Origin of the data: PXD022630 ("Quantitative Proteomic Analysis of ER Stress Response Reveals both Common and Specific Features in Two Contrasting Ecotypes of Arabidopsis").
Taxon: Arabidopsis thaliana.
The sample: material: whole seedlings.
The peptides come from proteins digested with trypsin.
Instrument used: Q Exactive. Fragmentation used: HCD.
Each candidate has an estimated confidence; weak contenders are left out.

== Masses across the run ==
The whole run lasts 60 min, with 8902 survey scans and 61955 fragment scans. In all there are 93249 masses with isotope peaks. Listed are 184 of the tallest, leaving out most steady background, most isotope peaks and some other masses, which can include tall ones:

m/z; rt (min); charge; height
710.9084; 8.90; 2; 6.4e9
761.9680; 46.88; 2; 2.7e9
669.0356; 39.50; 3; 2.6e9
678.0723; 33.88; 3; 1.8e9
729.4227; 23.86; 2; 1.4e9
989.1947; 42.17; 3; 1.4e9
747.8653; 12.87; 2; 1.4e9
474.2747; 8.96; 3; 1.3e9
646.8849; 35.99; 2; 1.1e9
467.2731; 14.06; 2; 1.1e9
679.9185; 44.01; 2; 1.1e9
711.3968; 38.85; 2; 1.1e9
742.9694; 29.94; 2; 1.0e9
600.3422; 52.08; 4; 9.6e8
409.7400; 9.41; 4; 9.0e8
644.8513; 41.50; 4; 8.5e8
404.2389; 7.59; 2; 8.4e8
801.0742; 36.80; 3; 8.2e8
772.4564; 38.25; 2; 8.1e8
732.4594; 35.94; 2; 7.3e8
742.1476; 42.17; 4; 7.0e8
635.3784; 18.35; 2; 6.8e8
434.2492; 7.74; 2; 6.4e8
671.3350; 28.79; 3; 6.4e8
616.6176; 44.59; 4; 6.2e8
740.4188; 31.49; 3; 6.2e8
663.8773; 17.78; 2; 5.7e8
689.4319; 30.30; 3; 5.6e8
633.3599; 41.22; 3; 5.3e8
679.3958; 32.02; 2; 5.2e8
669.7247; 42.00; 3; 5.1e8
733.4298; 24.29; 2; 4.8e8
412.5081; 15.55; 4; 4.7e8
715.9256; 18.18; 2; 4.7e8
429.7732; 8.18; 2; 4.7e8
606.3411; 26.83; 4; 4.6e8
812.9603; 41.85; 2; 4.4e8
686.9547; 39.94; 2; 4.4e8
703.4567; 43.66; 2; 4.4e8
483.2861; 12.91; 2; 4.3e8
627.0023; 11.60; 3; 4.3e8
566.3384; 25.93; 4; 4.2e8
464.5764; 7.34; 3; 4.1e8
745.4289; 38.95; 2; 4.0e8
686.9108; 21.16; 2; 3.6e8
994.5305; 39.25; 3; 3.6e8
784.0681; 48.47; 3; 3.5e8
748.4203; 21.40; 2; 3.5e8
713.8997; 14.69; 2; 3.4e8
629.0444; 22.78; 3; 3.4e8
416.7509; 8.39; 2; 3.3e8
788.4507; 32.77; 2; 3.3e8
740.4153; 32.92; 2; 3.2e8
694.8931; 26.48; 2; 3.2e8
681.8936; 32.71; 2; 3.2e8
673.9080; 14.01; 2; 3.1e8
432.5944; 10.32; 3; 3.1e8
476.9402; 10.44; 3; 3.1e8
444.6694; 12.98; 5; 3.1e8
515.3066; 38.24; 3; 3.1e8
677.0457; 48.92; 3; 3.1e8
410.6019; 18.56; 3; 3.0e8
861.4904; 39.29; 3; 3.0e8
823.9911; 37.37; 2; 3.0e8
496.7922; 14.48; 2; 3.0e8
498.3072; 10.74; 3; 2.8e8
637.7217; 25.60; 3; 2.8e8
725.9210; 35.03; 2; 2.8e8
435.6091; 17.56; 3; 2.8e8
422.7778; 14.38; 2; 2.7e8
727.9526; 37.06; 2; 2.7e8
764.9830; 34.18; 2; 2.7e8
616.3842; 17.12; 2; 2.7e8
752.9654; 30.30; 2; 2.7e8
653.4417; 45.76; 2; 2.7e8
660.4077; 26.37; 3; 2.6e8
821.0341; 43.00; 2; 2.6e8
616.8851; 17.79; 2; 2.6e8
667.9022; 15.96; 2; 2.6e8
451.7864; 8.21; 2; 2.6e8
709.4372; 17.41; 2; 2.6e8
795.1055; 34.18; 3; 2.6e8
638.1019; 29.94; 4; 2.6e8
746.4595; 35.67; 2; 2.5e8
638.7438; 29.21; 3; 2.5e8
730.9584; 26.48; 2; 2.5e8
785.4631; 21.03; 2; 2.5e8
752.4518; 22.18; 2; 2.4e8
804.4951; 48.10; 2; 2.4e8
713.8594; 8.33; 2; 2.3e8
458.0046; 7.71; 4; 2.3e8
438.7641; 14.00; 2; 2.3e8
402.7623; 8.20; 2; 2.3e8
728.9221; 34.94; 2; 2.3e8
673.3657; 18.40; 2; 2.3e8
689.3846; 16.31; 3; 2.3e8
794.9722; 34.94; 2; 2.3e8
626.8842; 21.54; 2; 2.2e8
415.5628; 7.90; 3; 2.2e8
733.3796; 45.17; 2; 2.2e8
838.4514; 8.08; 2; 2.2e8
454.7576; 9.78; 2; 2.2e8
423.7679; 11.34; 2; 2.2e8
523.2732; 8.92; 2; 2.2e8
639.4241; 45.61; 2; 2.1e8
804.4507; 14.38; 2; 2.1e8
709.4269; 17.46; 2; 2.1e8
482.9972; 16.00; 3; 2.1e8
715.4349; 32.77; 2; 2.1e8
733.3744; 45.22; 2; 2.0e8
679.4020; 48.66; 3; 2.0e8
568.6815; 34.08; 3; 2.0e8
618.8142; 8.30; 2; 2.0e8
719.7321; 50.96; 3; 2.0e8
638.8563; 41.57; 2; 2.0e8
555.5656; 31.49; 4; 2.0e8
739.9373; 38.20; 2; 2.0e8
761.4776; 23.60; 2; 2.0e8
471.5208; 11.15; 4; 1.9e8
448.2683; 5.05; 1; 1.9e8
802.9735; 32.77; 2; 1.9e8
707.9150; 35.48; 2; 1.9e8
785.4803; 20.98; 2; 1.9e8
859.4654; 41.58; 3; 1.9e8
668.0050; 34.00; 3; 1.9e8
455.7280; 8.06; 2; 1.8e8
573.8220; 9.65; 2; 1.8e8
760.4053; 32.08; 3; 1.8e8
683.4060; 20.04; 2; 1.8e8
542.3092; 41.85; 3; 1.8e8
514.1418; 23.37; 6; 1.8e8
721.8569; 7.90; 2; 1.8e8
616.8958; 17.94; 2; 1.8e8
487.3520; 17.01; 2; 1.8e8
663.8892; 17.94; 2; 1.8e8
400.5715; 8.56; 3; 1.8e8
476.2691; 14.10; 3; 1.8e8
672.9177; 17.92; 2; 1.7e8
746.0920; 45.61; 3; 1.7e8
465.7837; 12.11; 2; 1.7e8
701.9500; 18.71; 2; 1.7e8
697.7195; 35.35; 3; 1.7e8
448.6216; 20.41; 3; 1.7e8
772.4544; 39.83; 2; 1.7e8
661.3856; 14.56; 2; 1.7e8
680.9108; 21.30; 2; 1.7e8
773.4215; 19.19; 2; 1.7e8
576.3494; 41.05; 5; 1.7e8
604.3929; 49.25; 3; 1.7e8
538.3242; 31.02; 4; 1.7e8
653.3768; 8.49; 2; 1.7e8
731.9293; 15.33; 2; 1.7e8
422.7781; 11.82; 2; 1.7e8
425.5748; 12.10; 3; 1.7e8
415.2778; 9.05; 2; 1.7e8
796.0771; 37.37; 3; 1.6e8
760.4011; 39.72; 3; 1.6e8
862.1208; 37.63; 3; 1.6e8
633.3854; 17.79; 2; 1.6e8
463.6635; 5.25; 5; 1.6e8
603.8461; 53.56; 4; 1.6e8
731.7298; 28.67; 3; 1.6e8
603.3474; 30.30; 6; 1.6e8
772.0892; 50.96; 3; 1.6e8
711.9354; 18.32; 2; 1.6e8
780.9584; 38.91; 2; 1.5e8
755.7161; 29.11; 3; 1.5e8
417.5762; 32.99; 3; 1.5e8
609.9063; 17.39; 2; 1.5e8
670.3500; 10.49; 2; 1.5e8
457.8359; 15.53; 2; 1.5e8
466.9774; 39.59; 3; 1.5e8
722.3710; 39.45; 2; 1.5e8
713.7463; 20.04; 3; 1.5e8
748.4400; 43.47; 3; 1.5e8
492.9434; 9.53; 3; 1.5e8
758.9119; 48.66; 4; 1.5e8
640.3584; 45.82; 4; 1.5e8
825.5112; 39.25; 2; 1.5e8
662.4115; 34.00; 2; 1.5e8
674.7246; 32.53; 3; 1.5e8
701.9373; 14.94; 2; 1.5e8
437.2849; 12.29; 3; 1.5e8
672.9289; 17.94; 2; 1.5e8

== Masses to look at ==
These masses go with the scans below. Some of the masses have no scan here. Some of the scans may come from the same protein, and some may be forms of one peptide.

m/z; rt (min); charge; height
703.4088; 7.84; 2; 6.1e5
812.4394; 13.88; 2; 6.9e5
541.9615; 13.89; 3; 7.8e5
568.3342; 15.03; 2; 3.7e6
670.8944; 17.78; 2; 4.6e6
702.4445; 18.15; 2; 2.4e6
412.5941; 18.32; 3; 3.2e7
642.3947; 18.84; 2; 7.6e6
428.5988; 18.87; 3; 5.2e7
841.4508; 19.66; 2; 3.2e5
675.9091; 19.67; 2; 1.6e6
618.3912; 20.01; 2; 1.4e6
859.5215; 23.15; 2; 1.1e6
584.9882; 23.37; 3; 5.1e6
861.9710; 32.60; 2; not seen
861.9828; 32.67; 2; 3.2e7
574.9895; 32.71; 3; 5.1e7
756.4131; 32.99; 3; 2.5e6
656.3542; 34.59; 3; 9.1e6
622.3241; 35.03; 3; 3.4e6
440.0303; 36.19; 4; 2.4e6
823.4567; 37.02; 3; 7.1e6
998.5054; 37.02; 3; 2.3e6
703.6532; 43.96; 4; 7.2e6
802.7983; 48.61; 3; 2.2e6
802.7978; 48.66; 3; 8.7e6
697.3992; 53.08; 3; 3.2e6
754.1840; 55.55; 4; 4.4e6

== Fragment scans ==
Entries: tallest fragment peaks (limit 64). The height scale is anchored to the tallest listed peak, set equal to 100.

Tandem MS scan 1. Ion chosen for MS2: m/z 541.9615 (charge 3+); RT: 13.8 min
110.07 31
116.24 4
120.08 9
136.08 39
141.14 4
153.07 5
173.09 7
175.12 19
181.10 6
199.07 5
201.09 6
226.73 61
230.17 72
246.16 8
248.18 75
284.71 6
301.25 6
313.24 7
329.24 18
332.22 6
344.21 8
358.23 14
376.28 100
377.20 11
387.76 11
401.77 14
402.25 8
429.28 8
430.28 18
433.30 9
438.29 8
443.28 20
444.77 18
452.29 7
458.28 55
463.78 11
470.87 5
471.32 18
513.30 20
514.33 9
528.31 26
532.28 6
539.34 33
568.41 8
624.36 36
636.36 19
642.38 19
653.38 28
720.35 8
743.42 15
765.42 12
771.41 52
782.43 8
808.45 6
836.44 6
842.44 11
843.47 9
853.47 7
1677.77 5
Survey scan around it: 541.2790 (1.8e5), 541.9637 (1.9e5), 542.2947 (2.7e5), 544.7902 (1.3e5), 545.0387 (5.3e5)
ID: [TMT6plex]-VEPSEAENYK[TMT6plex]
Confidence: highly likely
From: Regulator of nonsense transcripts UPF3 (UPF3, Q9FVW4)
Annotated peaks: y1 = 376.28, y2 = 539.34, y3 = 653.38, y4 = 782.43, y5 = 853.47, b1 = 329.24, b2 = 458.28, b4 = 642.38, b5 = 771.41, b6 = 842.44, y3-17 = 636.36, y4-17 = 765.42, y5-17 = 836.44, b4-18 = 624.36, a1 = 301.25, a2 = 430.28, a5 = 743.42, int. EA-28 = 173.09, int. EA = 201.09, Imm-Y = 136.08, tag ion = 230.17

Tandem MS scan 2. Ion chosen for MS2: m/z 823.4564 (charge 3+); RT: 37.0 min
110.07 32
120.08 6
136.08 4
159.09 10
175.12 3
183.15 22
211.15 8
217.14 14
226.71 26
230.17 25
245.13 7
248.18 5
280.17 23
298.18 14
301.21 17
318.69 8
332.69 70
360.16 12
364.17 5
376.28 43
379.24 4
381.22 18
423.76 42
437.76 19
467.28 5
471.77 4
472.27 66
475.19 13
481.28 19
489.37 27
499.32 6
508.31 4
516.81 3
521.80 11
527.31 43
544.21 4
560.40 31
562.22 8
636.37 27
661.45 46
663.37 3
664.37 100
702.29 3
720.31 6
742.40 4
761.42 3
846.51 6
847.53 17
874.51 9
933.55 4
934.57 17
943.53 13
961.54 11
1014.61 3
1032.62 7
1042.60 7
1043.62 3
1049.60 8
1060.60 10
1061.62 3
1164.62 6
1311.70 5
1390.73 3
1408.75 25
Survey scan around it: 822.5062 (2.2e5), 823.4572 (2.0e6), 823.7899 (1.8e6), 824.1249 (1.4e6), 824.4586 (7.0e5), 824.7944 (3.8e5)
ID: [TMT6plex]-APEHPISVPFDDSWTALK[TMT6plex]
Confidence: almost certain
From: Probable carboxylesterase 12 (CXE12, Q9SMN0)
Annotated peaks: y1 = 376.28, y2 = 489.37, y3 = 560.40, y4 = 661.45, y5 = 847.53, y6 = 934.57, y7 = 1049.60, y8 = 1164.62, y9 = 1311.70, y10 = 1408.75, b1 = 301.21, b3 = 527.31, b4 = 664.37, b4^2 = 332.69, b5 = 761.42, b5^2 = 381.22, b6 = 874.51, b6^2 = 437.76, b7 = 961.54, b7^2 = 481.28, y10-18 = 1390.73, b7-18 = 943.53, b7-18^2 = 472.27, b8-18 = 1042.60, b8-18^2 = 521.80, a3 = 499.32, a4 = 636.37, a6 = 846.51, a7 = 933.55, int. PI-28 = 183.15, int. PI = 211.15, int. PF-28 = 217.14, int. PF = 245.13, int. PIS-18 = 280.17, int. PIS = 298.18, int. PFD = 360.16, int. PEH = 364.17, int. PFDD = 475.19, int. PFDDS = 562.22, Imm-H = 110.07, Imm-F = 120.08, Imm-W = 159.09, tag ion = 230.17

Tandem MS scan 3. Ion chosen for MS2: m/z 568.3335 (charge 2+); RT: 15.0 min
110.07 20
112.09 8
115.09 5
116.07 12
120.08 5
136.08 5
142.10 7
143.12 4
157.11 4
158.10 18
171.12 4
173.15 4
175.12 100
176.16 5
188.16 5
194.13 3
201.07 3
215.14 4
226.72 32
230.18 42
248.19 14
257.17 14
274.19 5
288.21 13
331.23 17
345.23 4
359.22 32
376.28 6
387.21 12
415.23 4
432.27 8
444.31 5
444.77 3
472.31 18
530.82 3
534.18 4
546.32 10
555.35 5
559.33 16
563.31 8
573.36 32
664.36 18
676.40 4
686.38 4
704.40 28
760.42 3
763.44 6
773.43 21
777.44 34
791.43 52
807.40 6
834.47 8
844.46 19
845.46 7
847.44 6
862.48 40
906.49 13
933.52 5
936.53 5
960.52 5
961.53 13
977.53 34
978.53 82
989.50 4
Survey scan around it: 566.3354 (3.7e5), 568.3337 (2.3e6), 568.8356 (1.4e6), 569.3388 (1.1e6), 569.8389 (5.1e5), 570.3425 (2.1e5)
ID: [TMT6plex]-EITMSAVR
Confidence: almost certain
From: CDP-diacylglycerol--glycerol-3-phosphate 3-phosphatidyltransferase 1, chloroplastic/mitochondrial (PGPS1, O80952) (or a close relative)
Annotated peaks: y1 = 175.12, y2 = 274.19, y3 = 345.23, y4 = 432.27, y5 = 563.31, y6 = 664.36, y7 = 777.44, b1 = 359.22, b2 = 472.31, b3 = 573.36, b4 = 704.40, b5 = 791.43, b6 = 862.48, y1-18 = 157.11, y1-17 = 158.10, y2-17 = 257.17, y4-17 = 415.23, y7-17 = 760.42, b3-18 = 555.35, b4-18 = 686.38, b5-18 = 773.43, b6-18 = 844.46, a1 = 331.23, a2 = 444.31, a4 = 676.40, a5 = 763.44, a6 = 834.47, p-18^2 = 559.33, int. AV-28 = 143.12, int. AV = 171.12, int. IT = 215.14, Imm-R-17 = 112.09, tag ion = 230.18, b6-18 isotope = 845.46

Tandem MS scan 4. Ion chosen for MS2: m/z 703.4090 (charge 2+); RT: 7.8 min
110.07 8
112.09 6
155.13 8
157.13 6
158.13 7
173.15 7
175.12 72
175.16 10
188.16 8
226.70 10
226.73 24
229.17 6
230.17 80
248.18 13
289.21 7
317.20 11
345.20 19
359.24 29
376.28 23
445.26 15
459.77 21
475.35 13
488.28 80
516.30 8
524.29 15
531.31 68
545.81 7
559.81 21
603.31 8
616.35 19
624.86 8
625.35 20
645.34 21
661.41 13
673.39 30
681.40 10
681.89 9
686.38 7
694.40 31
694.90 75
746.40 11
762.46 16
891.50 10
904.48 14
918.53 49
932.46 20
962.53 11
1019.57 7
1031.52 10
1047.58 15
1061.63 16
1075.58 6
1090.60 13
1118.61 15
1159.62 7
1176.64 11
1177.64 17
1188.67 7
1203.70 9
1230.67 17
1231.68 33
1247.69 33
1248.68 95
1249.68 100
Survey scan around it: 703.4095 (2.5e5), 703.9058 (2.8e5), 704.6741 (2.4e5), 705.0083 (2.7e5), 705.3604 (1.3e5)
ID: [TMT6plex]-DTK[TMT6plex]DEALR
Confidence: highly likely
From: a variant or close relative of Probable carboxylesterase 12 (CXE12, Q9SMN0)
Annotated peaks: y1 = 175.12, y3 = 359.24, y4 = 488.28, y5 = 603.31, y7 = 1061.63, y7^2 = 531.31, b1 = 345.20, b4 = 918.53, b4^2 = 459.77, b5 = 1047.58, b5^2 = 524.29, b6 = 1118.61, b6^2 = 559.81, b7 = 1231.68, b7^2 = 616.35, a1 = 317.20, a5 = 1019.57, a7 = 1203.70, p-18^2 = 694.40, p-17^2 = 694.90, Imm-R-17 = 112.09, tag ion = 230.17

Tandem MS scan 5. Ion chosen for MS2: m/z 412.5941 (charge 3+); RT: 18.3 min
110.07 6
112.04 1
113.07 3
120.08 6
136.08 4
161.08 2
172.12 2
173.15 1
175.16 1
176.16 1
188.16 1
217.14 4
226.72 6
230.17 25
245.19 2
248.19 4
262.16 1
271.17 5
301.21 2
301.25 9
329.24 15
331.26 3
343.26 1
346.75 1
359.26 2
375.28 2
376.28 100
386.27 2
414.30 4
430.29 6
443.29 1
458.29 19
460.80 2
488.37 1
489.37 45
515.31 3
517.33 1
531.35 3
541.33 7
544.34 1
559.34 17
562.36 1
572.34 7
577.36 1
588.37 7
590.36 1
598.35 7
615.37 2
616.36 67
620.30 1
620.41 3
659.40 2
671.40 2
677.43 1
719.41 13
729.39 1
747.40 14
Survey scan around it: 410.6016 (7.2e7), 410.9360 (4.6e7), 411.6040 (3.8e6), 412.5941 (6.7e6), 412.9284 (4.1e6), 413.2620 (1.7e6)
ID: [TMT6plex]-VETGMIK[TMT6plex]
Confidence: almost certain
From: Elongation factor 1-alpha 1 (A1, P0DH99)
Annotated peaks: y1 = 376.28, y2 = 489.37, y2^2 = 245.19, y3 = 620.41, y4 = 677.43, b1 = 329.24, b2 = 458.29, b3 = 559.34, b4 = 616.36, b5 = 747.40, y1-17 = 359.26, b3-18 = 541.33, b4-18 = 598.35, b5-18 = 729.39, a1 = 301.25, a2 = 430.29, a3 = 531.35, a4 = 588.37, a5 = 719.41, tag ion = 230.17

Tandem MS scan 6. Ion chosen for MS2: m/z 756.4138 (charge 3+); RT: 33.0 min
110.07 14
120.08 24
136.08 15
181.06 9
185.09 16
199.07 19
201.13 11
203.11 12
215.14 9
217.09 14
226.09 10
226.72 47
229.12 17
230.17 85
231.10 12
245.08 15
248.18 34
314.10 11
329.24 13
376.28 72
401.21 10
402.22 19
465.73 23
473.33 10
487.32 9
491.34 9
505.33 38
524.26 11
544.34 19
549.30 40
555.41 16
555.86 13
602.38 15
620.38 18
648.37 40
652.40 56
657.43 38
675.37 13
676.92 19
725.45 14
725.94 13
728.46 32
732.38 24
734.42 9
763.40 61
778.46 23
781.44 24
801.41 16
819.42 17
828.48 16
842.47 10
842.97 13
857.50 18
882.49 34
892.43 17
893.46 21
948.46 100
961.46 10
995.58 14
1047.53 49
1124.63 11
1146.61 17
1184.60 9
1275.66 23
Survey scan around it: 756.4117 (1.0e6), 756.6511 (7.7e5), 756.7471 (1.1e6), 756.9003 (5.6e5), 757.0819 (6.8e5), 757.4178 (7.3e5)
ID: no peptide assigned

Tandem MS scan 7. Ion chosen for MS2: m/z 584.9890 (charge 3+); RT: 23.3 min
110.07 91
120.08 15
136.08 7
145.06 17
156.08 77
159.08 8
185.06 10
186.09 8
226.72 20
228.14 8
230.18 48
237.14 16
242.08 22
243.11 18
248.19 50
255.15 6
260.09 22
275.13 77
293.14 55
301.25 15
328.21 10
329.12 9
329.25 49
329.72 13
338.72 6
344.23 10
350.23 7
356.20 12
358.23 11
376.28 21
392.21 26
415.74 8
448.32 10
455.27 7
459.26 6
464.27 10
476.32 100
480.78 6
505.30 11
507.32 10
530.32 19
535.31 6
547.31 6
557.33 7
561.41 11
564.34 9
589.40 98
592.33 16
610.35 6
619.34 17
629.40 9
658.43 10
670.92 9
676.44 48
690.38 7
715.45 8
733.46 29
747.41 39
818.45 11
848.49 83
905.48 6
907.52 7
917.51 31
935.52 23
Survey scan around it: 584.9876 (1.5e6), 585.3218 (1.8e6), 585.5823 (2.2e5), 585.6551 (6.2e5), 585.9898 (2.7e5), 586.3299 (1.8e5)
ID: [TMT6plex]-VFLSGDSAGANIVHH
Confidence: almost certain
From: Probable carboxylesterase 12 (CXE12, Q9SMN0)
Annotated peaks: y1 = 156.08, y2 = 293.14, y3 = 392.21, y4 = 505.30, y5 = 619.34, y6 = 690.38, y7 = 747.41, y8 = 818.45, y9 = 905.48, b1 = 329.25, b2 = 476.32, b3 = 589.40, b4 = 676.44, b5 = 733.46, b6 = 848.49, b7 = 935.52, y2-18 = 275.13, b4-18 = 658.43, b5-18 = 715.45, b7-18 = 917.51, a1 = 301.25, a2 = 448.32, a3 = 561.41, a7 = 907.52, int. SG = 145.06, int. SA = 159.08, int. AN = 186.09, int. NI = 228.14, int. VH = 237.14, int. SGD-18 = 242.08, int. GAN = 243.11, int. SGD = 260.09, int. IVH = 350.23, int. GANI = 356.20, int. NIVH = 464.27, Imm-H = 110.07, Imm-F = 120.08, tag ion = 230.18

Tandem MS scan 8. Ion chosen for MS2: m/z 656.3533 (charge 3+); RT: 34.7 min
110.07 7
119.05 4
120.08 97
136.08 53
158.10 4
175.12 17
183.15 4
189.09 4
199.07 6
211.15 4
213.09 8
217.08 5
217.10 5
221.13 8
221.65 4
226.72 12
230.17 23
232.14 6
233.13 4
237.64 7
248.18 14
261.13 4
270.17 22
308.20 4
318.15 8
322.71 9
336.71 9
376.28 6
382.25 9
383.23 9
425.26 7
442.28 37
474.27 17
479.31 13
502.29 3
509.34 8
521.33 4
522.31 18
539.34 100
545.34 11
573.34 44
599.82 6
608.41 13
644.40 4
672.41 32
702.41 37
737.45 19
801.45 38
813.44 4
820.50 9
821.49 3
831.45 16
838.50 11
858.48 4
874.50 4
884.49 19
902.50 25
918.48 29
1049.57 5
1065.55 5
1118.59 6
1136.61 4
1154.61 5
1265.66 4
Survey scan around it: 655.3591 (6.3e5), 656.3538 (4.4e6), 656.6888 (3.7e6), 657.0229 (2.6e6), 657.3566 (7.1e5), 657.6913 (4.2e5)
ID: [TMT6plex]-PM[Oxidation]VVETFSEYPPLGR
Confidence: almost certain
From: Elongation factor 1-alpha 1 (A1, P0DH99)
Annotated peaks: y1 = 175.12, y2 = 232.14, y4 = 442.28, y4^2 = 221.65, y5 = 539.34, y5^2 = 270.17, y6 = 702.41, y7 = 831.45, y8 = 918.48, y9 = 1065.55, b2 = 474.27, b3 = 573.34, b4 = 672.41, b5 = 801.45, b6 = 902.50, b7 = 1049.57, b8 = 1136.61, y1-17 = 158.10, y4-17 = 425.26, y5-17 = 522.31, y7-18 = 813.44, b3-64 = 509.34, b4-64 = 608.41, b5-64 = 737.45, b6-64 = 838.50, b6-18 = 884.49, b8-18 = 1118.59, a3 = 545.34, a4 = 644.40, a6 = 874.50, int. PL-28 = 183.15, int. SE-28 = 189.09, int. SE-18 = 199.07, int. PL = 211.15, int. SE = 217.08, int. YP-28 = 233.13, int. YP = 261.13, int. PPL = 308.20, Imm-F = 120.08, Imm-Y = 136.08, tag ion = 230.17

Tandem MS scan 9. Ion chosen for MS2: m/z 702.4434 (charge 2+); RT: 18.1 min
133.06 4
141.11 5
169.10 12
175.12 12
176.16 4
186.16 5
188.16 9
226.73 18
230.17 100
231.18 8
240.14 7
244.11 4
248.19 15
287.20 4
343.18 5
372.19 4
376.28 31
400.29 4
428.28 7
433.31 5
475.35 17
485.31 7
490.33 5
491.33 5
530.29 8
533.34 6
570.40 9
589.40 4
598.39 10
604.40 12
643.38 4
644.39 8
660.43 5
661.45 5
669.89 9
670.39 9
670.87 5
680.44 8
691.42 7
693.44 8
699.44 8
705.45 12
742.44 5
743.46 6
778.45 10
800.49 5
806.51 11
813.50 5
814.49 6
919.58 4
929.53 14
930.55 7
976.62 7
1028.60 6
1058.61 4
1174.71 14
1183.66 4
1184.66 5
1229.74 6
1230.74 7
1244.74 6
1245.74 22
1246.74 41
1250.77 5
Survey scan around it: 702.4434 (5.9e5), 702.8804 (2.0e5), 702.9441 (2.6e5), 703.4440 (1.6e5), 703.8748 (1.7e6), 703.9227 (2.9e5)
ID: [TMT6plex]-PTGLTTEVK[TMT6plex]
Confidence: almost certain
From: Elongation factor 1-alpha 1 (A1, P0DH99)
Annotated peaks: y1 = 376.28, y2 = 475.35, y3 = 604.40, y4 = 705.45, y5 = 806.51, y6 = 919.58, y7 = 976.62, b2 = 428.28, b3 = 485.31, b4 = 598.39, b5 = 699.44, b6 = 800.49, b7 = 929.53, b8 = 1028.60, a2 = 400.29, a4 = 570.40, p-18^2 = 693.44, tag ion = 230.17, tag ion isotope = 231.18

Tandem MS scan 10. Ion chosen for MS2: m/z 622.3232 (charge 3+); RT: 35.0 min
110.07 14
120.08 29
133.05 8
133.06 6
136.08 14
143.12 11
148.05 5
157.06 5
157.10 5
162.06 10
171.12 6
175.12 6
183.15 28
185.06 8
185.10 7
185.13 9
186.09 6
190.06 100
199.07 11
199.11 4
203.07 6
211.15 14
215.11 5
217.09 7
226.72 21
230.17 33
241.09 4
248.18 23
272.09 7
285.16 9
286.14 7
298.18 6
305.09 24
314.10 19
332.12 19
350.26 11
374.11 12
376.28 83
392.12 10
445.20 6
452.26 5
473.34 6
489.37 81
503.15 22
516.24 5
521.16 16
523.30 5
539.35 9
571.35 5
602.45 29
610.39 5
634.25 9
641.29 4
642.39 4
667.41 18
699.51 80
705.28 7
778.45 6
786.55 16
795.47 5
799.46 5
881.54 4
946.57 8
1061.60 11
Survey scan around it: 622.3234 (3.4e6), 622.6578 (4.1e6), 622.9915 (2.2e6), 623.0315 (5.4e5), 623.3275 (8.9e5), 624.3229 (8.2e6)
ID: [Acetyl]-M[Oxidation]DSEIAVDC[Carbamidomethyl]SPLLK[TMT6plex]
Confidence: almost certain
From: Probable carboxylesterase 12 (CXE12, Q9SMN0)
Annotated peaks: y1 = 376.28, y2 = 489.37, y3 = 602.45, y4 = 699.51, y4^2 = 350.26, y5 = 786.55, y6 = 946.57, y7 = 1061.60, b1 = 190.06, b2 = 305.09, b3 = 392.12, b4 = 521.16, b5 = 634.25, b6 = 705.28, b2-64 = 241.09, b3-18 = 374.11, b4-18 = 503.15, b6-64 = 641.29, a1 = 162.06, int. AV-28 = 143.12, int. SP-28 = 157.10, int. AV = 171.12, int. PL-28 = 183.15, int. DS-18 = 185.06, int. SP = 185.10, int. IA = 185.13, int. SE-18 = 199.07, int. DS = 203.07, int. PL = 211.15, int. VD = 215.11, int. SE = 217.09, int. AVD = 286.14, int. SPL = 298.18, int. DSE-18 = 314.10, int. DSE = 332.12, int. DSEI = 445.20, Imm-C(cam) = 133.05, tag ion = 230.17

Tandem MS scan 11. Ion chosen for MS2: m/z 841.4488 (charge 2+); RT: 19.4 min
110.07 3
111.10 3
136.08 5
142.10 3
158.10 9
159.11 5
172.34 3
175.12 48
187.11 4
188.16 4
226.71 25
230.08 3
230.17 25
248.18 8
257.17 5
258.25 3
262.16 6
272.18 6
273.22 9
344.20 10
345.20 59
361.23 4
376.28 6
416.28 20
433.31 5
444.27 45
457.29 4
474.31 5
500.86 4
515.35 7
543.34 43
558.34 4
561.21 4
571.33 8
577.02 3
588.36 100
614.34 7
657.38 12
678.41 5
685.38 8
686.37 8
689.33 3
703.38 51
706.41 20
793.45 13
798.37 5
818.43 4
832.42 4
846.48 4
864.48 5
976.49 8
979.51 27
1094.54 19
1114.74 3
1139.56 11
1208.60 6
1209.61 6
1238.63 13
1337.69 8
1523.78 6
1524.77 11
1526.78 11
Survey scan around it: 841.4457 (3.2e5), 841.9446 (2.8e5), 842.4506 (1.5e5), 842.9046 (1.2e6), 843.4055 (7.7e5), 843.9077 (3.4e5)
ID: [TMT6plex]-DVVYSADN[Deamidated]NLSVR
Confidence: almost certain
From: Probable carboxylesterase 12 (CXE12, Q9SMN0)
Annotated peaks: y1 = 175.12, y3 = 361.23, y4 = 474.31, y5 = 588.36, y6 = 703.38, y9 = 976.49, y10 = 1139.56, y11 = 1238.63, y12 = 1337.69, b1 = 345.20, b2 = 444.27, b3 = 543.34, b4 = 706.41, b5 = 793.45, b6 = 864.48, b7 = 979.51, b8 = 1094.54, b9 = 1208.60, y1-17 = 158.10, y2-17 = 257.17, y3-17 = 344.20, y4-17 = 457.29, y5-17 = 571.33, y6-18 = 685.38, b6-18 = 846.48, a2 = 416.28, a3 = 515.35, a4 = 678.41, int. SV-28 = 159.11, int. SV = 187.11, int. N[Deamidated]N = 230.08, Imm-Y = 136.08, tag ion = 230.17, b9 isotope = 1209.61

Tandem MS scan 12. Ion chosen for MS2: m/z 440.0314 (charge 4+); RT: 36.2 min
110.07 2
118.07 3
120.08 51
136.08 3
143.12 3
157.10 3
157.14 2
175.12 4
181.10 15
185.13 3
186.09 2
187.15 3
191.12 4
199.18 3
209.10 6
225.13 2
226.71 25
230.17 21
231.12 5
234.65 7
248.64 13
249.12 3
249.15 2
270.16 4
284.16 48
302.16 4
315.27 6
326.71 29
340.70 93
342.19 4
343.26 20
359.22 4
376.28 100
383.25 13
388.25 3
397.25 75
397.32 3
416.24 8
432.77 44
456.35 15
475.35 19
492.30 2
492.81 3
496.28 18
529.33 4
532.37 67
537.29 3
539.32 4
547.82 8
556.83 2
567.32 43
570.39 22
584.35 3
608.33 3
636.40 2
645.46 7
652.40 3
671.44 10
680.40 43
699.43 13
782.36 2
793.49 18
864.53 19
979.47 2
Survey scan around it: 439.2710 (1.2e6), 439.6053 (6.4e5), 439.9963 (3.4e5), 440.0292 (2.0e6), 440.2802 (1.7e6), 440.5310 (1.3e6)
ID: [TMT6plex]-EHALLAFTLGVK[TMT6plex]
Confidence: almost certain
From: Elongation factor 1-alpha 1 (A1, P0DH99)
Annotated peaks: y1 = 376.28, y2 = 475.35, y3 = 532.37, y4 = 645.46, b1 = 359.22, b2 = 496.28, b2^2 = 248.64, b3 = 567.32, b3^2 = 284.16, b4 = 680.40, b4^2 = 340.70, b5 = 793.49, b5^2 = 397.25, b6 = 864.53, b6^2 = 432.77, b8^2 = 556.83, b8-18^2 = 547.82, a3 = 539.32, a4 = 652.40, int. GV = 157.10, int. AL-28 = 157.14, int. AL = 185.13, int. FT-18 = 231.12, int. FT = 249.12, Imm-H = 110.07, Imm-F = 120.08, tag ion = 230.17

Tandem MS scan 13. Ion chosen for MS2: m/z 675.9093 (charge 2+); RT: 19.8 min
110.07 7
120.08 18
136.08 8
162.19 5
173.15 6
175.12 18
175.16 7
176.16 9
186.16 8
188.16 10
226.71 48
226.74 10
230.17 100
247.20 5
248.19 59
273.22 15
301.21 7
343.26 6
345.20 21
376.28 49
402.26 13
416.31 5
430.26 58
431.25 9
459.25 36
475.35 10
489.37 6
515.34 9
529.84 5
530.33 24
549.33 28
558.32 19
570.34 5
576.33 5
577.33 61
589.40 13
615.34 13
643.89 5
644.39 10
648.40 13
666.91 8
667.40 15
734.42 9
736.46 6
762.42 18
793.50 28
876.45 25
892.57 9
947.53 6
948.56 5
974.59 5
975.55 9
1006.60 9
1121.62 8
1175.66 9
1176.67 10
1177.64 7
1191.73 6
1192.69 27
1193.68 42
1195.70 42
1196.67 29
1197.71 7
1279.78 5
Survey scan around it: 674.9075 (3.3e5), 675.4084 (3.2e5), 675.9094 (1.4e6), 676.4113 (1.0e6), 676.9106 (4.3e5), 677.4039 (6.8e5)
ID: [TMT6plex]-DNVGFNVK[TMT6plex]
Confidence: almost certain
From: Elongation factor 1-alpha 1 (A1, P0DH99)
Annotated peaks: y1 = 376.28, y2 = 475.35, y3 = 589.40, y4 = 736.46, y5 = 793.50, y6 = 892.57, y7 = 1006.60, b1 = 345.20, b2 = 459.25, b3 = 558.32, b4 = 615.34, b5 = 762.42, b6 = 876.45, a2 = 431.25, a3 = 530.33, a5 = 734.42, p-18^2 = 666.91, p-17^2 = 667.40, Imm-F = 120.08, tag ion = 230.17

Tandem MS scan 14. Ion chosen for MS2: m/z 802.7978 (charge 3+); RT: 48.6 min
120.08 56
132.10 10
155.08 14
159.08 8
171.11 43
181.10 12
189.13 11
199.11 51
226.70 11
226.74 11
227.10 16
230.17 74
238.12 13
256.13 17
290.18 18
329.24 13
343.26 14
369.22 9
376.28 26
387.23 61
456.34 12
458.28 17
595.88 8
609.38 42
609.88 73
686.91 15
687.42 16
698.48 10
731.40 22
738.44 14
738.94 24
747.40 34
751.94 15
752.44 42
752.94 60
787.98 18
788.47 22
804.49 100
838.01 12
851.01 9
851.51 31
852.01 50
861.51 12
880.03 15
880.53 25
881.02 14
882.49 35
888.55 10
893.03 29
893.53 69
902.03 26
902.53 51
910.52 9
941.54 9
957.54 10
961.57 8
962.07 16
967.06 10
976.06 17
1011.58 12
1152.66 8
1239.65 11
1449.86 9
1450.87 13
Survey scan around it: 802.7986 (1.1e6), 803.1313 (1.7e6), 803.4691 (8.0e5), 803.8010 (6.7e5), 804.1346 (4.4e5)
Relative to scan 5, the neutral mass is about 1170.61 Da heavier. Recurring here: that scan's b1, b2 and b5.
ID: [TMT6plex]-VETGMIK[TMT6plex]PGMVVTFAPTGL
Confidence: almost certain
From: Elongation factor 1-alpha 1 (A1, P0DH99)
Annotated peaks: y1 = 132.10, y2 = 189.13, y3 = 290.18, y4 = 387.23, b1 = 329.24, b2 = 458.28, b5 = 747.40, b7^2 = 609.38, b10^2 = 751.94, b12^2 = 851.01, y2-18 = 171.11, y4-18 = 369.22, b13-17^2 = 893.03, int. PTG-18 = 238.12, int. PTG = 256.13, Imm-F = 120.08, tag ion = 230.17

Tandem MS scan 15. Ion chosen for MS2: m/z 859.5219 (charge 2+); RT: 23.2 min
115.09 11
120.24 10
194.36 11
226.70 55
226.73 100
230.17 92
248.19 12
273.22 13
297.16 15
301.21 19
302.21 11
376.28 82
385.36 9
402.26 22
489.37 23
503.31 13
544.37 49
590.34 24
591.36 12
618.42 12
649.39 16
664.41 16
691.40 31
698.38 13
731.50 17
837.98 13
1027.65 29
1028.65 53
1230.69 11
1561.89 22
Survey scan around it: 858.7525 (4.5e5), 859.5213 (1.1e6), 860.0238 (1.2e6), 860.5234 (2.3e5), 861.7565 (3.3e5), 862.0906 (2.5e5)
ID: [TMT6plex]-ATTSTPQALELK[TMT6plex]
Confidence: almost certain
From: NusB/RsmB/TIM44 domain-containing protein (At4g26370, A0A654FSY8)
Annotated peaks: y1 = 376.28, y2 = 489.37, y3 = 618.42, y4 = 731.50, y7 = 1027.65, b1 = 301.21, b2 = 402.26, b3 = 503.31, b4 = 590.34, b5 = 691.40, a1 = 273.22, int. PQA = 297.16, tag ion = 230.17

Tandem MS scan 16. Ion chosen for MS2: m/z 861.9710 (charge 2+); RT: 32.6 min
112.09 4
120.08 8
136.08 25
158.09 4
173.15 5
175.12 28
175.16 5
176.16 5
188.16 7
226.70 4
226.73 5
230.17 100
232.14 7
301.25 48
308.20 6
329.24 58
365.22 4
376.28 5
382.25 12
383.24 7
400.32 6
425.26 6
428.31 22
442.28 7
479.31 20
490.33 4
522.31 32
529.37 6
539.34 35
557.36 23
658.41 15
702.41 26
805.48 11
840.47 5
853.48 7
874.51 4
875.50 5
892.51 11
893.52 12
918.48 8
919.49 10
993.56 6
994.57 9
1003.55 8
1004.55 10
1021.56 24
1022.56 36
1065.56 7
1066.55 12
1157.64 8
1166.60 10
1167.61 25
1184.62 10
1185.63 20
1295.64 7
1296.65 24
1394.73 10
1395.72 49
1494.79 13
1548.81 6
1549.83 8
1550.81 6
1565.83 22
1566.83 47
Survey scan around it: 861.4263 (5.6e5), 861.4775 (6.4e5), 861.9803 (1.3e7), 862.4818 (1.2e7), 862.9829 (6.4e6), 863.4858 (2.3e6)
Against scan 8, the neutral mass is about 244.11 Da lighter. Recurring here: scan 8's y1, y2, y4, y5, y6, y8 and y9. Moved by the same mass: scan 8's b8 to 892.51 (b6 here).
ID: [TMT6plex]-VVETFSEYPPLGR
Confidence: highly likely
From: Elongation factor 1-alpha 1 (A1, P0DH99)
Annotated peaks: y1 = 175.12, y2 = 232.14, y4 = 442.28, y5 = 539.34, y6 = 702.41, y8 = 918.48, y9 = 1065.56, y10 = 1166.60, y11 = 1295.64, y12 = 1394.73, b1 = 329.24, b2 = 428.31, b3 = 557.36, b4 = 658.41, b5 = 805.48, b6 = 892.51, b7 = 1021.56, b8 = 1184.62, y1-17 = 158.09, y4-17 = 425.26, y5-17 = 522.31, b6-18 = 874.51, b7-18 = 1003.55, a1 = 301.25, a2 = 400.32, a3 = 529.37, a7 = 993.56, int. PPL = 308.20, int. PPLG = 365.22, Imm-R-17 = 112.09, Imm-F = 120.08, Imm-Y = 136.08, tag ion = 230.17, b6-18 isotope = 875.50, b6 isotope = 893.52

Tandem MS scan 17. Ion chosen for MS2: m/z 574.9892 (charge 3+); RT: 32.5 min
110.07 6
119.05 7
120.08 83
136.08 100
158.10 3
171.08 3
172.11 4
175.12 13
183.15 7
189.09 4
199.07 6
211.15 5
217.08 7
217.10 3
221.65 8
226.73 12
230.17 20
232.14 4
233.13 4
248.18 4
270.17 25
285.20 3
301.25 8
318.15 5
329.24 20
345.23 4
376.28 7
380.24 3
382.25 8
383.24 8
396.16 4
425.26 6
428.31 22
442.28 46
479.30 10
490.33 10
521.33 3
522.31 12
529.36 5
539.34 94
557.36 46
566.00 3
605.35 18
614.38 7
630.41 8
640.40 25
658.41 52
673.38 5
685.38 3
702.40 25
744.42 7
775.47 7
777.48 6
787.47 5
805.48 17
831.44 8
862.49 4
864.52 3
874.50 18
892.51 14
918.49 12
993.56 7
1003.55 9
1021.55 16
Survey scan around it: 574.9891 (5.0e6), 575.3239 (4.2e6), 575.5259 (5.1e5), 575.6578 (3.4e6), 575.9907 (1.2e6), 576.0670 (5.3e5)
The same neutral mass as scan 16, in a different charge state and at about the same time. The peaks in common include scan 16's b6, b7, y1, y2, y4, y5, y6 and y8.
ID: [TMT6plex]-VVETFSEYPPLGR
Confidence: almost certain
From: Elongation factor 1-alpha 1 (A1, P0DH99)
Annotated peaks: y1 = 175.12, y2 = 232.14, y3 = 345.23, y4 = 442.28, y4^2 = 221.65, y5 = 539.34, y5^2 = 270.17, y6 = 702.40, y7 = 831.44, y8 = 918.49, b1 = 329.24, b2 = 428.31, b3 = 557.36, b4 = 658.41, b5 = 805.48, b6 = 892.51, b7 = 1021.55, y1-17 = 158.10, y4-17 = 425.26, y5-17 = 522.31, y6-17 = 685.38, b4-18 = 640.40, b5-18 = 787.47, b6-18 = 874.50, b7-18 = 1003.55, a1 = 301.25, a3 = 529.36, a4 = 630.41, a5 = 777.48, a6 = 864.52, a7 = 993.56, int. PL-28 = 183.15, int. SE-28 = 189.09, int. SE-18 = 199.07, int. PL = 211.15, int. SE = 217.08, Imm-F = 120.08, Imm-Y = 136.08, tag ion = 230.17

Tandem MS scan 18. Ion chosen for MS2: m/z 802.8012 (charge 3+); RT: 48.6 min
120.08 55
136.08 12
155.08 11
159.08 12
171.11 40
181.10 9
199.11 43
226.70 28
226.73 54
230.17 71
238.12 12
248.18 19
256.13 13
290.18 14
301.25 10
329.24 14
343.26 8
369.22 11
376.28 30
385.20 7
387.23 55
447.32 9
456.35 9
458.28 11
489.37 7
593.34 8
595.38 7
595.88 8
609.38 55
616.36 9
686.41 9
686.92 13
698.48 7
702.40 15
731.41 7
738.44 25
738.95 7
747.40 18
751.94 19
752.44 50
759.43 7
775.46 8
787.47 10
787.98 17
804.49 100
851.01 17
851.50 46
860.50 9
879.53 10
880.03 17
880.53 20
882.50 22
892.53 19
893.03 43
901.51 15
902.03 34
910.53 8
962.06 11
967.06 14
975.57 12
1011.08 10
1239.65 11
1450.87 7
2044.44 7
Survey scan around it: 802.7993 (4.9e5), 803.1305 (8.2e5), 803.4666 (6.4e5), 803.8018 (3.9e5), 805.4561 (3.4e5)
Same precursor as scan 14 and at about the same time. Recurring here: scan 14's b1, b2, b5, b7^2, b10^2, b12^2, y3 and y4.
ID: [TMT6plex]-VETGMIK[TMT6plex]PGMVVTFAPTGL
Confidence: almost certain
From: Elongation factor 1-alpha 1 (A1, P0DH99)
Annotated peaks: y3 = 290.18, y4 = 387.23, b1 = 329.24, b2 = 458.28, b4 = 616.36, b5 = 747.40, b6 = 860.50, b7^2 = 609.38, b9^2 = 686.41, b10^2 = 751.94, b12^2 = 851.01, y2-18 = 171.11, y4-18 = 369.22, b13-18^2 = 892.53, b13-17^2 = 893.03, a1 = 301.25, int. PTG-18 = 238.12, int. PTG = 256.13, int. PGMV = 385.20, Imm-F = 120.08, tag ion = 230.17, b9^2 isotope = 686.92

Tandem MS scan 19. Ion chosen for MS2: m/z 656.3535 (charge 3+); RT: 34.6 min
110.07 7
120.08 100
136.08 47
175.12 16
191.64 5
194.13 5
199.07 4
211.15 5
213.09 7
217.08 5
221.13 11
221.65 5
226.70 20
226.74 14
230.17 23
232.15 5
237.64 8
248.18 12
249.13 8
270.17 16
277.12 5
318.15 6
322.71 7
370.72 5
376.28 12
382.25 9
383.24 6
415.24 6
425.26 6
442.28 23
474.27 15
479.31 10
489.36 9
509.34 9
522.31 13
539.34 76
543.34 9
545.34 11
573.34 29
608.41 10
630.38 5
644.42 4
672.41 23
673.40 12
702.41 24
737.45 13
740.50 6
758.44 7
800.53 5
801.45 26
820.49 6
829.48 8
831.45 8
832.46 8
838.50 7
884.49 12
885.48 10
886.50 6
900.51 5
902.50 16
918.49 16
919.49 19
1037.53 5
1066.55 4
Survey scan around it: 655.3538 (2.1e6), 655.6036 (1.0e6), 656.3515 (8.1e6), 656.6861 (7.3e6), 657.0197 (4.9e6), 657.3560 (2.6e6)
The same precursor as scan 8 and at about the same time. The peaks in common include that scan's y2, y4, y4^2, y5, y5^2, y6, y7 and y8.
ID: [TMT6plex]-PM[Oxidation]VVETFSEYPPLGR
Confidence: almost certain
From: Elongation factor 1-alpha 1 (A1, P0DH99)
Annotated peaks: y1 = 175.12, y2 = 232.15, y4 = 442.28, y4^2 = 221.65, y5 = 539.34, y5^2 = 270.17, y6 = 702.41, y7 = 831.45, y8 = 918.49, b2 = 474.27, b3 = 573.34, b4 = 672.41, b5 = 801.45, b6 = 902.50, y4-17 = 425.26, y5-17 = 522.31, b3-64 = 509.34, b4-64 = 608.41, b5-64 = 737.45, b6-64 = 838.50, b6-18 = 884.49, a3 = 545.34, a4 = 644.42, int. SE-18 = 199.07, int. PL = 211.15, int. SE = 217.08, int. TF-28 = 221.13, int. TF = 249.13, Imm-F = 120.08, Imm-Y = 136.08, tag ion = 230.17, b4 isotope = 673.40, b6-18 isotope = 885.48, b6-18 2nd isotope = 886.50

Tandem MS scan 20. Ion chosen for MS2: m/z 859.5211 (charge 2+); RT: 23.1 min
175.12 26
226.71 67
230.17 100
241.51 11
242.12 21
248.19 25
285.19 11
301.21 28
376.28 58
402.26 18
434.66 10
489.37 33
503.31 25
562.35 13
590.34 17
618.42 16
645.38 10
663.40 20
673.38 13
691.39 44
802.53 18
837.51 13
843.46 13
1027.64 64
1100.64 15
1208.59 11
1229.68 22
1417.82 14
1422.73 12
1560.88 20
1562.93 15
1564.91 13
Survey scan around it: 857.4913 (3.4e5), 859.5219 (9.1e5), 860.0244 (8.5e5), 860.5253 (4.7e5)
The same precursor as scan 15 and at about the same time. The peaks in common include that scan's b2, b3, b4, b5, y1, y2, y3 and y7.
ID: [TMT6plex]-ATTSTPQALELK[TMT6plex]
Confidence: almost certain
From: NusB/RsmB/TIM44 domain-containing protein (At4g26370, A0A654FSY8)
Annotated peaks: y1 = 376.28, y2 = 489.37, y3 = 618.42, y5 = 802.53, y7 = 1027.64, y11 = 1417.82, b1 = 301.21, b2 = 402.26, b3 = 503.31, b4 = 590.34, b5 = 691.39, b9 = 1100.64, b10 = 1229.68, b5-18 = 673.38, a4 = 562.35, a5 = 663.40, tag ion = 230.17

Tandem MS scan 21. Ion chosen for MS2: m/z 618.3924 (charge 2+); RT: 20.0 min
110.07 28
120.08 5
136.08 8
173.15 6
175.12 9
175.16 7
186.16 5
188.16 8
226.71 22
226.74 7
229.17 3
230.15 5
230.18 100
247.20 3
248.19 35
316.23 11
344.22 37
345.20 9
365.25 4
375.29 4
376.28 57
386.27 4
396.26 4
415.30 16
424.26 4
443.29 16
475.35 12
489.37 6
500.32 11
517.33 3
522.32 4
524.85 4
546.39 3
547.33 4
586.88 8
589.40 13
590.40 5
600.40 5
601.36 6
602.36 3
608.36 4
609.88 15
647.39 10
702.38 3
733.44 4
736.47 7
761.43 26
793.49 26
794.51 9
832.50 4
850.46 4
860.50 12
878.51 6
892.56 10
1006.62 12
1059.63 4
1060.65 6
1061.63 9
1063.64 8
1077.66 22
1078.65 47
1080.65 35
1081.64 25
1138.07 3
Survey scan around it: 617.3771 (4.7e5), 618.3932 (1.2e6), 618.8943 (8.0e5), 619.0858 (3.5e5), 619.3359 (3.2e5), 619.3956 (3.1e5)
Against scan 13, this peptide measures about 115.03 Da lighter. Shared peaks include scan 13's y1, y2, y3, y4, y5 and y6. Shifted by that mass: scan 13's b2 to 344.22 (b1 here), b3 to 443.29 (b2 here), b4 to 500.32 (b3 here), b5 to 647.39 (b4 here), b6 to 761.43 (b5 here).
ID: [TMT6plex]-NVGFNVK[TMT6plex]
Confidence: almost certain
From: Elongation factor 1-alpha 1 (A1, P0DH99)
Annotated peaks: y1 = 376.28, y2 = 475.35, y3 = 589.40, y4 = 736.47, y5 = 793.49, y6 = 892.56, b1 = 344.22, b2 = 443.29, b3 = 500.32, b4 = 647.39, b5 = 761.43, b6 = 860.50, a1 = 316.23, a2 = 415.30, a5 = 733.44, a6 = 832.50, p-17^2 = 609.88, Imm-F = 120.08, tag ion = 230.18, y3 isotope = 590.40, y5 isotope = 794.51

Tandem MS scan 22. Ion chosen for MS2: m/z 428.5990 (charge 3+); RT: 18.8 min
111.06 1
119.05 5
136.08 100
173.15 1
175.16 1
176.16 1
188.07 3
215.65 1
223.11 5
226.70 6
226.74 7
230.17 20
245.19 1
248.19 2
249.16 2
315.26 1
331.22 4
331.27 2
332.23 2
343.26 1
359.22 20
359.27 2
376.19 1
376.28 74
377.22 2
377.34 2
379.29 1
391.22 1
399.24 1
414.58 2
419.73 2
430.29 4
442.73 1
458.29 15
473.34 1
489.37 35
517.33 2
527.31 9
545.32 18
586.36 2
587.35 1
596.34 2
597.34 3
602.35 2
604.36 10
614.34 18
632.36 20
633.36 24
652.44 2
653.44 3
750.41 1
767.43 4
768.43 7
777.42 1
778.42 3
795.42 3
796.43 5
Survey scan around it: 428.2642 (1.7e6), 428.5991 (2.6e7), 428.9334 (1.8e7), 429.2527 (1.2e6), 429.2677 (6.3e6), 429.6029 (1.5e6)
ID: [TMT6plex]-EVSSYLK[TMT6plex]
Confidence: almost certain
From: Elongation factor 1-alpha 1 (A1, P0DH99)
Annotated peaks: y1 = 376.28, y2 = 489.37, y2^2 = 245.19, y3 = 652.44, b1 = 359.22, b2 = 458.29, b3 = 545.32, b4 = 632.36, b5 = 795.42, b3-18 = 527.31, b4-18 = 614.34, a2 = 430.29, a3 = 517.33, a4 = 604.36, a5 = 767.43, Imm-Y = 136.08, tag ion = 230.17

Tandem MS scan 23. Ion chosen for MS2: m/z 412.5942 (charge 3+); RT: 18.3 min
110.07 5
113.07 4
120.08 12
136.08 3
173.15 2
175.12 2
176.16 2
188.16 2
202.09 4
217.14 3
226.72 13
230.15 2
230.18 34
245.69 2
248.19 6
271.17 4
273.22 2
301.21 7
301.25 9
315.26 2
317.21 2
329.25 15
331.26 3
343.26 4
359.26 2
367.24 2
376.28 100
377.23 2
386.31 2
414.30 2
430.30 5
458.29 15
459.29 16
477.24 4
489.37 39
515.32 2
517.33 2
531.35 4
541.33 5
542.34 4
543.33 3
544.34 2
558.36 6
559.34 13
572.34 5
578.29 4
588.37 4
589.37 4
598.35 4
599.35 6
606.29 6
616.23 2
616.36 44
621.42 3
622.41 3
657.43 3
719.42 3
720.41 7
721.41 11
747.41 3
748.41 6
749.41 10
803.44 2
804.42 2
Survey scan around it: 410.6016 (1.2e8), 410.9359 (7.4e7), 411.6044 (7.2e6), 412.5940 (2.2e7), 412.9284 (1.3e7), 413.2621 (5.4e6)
Same precursor as scan 5 and at about the same time. The peaks in common include scan 5's b1, b2, b3, b4, b5, y1 and y2.
ID: [TMT6plex]-VETGMIK[TMT6plex]
Confidence: almost certain
From: Elongation factor 1-alpha 1 (A1, P0DH99)
Annotated peaks: y1 = 376.28, y2 = 489.37, b1 = 329.25, b2 = 458.29, b3 = 559.34, b4 = 616.36, b5 = 747.41, y1-17 = 359.26, b3-18 = 541.33, b4-18 = 598.35, a1 = 301.25, a2 = 430.30, a3 = 531.35, a4 = 588.37, a5 = 719.42, tag ion = 230.18

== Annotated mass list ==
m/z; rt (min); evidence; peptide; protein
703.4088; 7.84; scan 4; [TMT6plex]-DTK[TMT6plex]DEALR; a variant or close relative of CXE12
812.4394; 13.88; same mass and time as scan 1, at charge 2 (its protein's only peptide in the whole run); [TMT6plex]-VEPSEAENYK[TMT6plex]; UPF3 (rests on one peptide)
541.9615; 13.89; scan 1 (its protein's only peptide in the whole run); [TMT6plex]-VEPSEAENYK[TMT6plex]; UPF3 (rests on one peptide)
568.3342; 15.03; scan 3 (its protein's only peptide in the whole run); [TMT6plex]-EITMSAVR; PGPS1 (or a close relative) (rests on one peptide)
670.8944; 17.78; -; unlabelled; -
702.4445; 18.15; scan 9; [TMT6plex]-PTGLTTEVK[TMT6plex]; A1
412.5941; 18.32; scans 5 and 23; [TMT6plex]-VETGMIK[TMT6plex]; A1
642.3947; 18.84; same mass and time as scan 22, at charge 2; [TMT6plex]-EVSSYLK[TMT6plex]; A1
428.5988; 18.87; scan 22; [TMT6plex]-EVSSYLK[TMT6plex]; A1
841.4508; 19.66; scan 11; [TMT6plex]-DVVYSADN[Deamidated]NLSVR; CXE12
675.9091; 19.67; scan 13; [TMT6plex]-DNVGFNVK[TMT6plex]; A1
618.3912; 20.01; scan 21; [TMT6plex]-NVGFNVK[TMT6plex]; A1
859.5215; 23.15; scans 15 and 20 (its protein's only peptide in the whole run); [TMT6plex]-ATTSTPQALELK[TMT6plex]; NusB/RsmB/TIM44 domain-containing protein (A0A654FSY8) (rests on one peptide)
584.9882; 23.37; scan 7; [TMT6plex]-VFLSGDSAGANIVHH; CXE12
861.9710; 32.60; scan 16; [TMT6plex]-VVETFSEYPPLGR; A1
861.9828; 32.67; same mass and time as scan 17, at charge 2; [TMT6plex]-VVETFSEYPPLGR; A1
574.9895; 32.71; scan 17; [TMT6plex]-VVETFSEYPPLGR; A1
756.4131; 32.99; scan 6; unlabelled; -
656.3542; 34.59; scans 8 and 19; [TMT6plex]-PM[Oxidation]VVETFSEYPPLGR; A1
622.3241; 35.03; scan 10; [Acetyl]-M[Oxidation]DSEIAVDC[Carbamidomethyl]SPLLK[TMT6plex]; CXE12
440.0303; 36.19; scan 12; [TMT6plex]-EHALLAFTLGVK[TMT6plex]; A1
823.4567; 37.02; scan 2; [TMT6plex]-APEHPISVPFDDSWTALK[TMT6plex]; CXE12
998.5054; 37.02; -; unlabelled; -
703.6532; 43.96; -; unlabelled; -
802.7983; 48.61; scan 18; [TMT6plex]-VETGMIK[TMT6plex]PGMVVTFAPTGL; A1
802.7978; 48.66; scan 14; [TMT6plex]-VETGMIK[TMT6plex]PGMVVTFAPTGL; A1
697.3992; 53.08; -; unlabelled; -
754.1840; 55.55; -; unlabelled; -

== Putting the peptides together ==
- Scans 2, 4, 7, 10 and 11: 5 peptides of Probable carboxylesterase 12 (CXE12, Q9SMN0) or of its close relatives.
- Scans 5, 8, 9, 12, 13, 14, 16, 17, 18, 19, 21, 22 and 23: 9 peptides of Elongation factor 1-alpha 1 (A1, P0DH99). These scans cover residues 135-146, 173-179, 255-278, 294-301 and 397-411 of its 449 residues.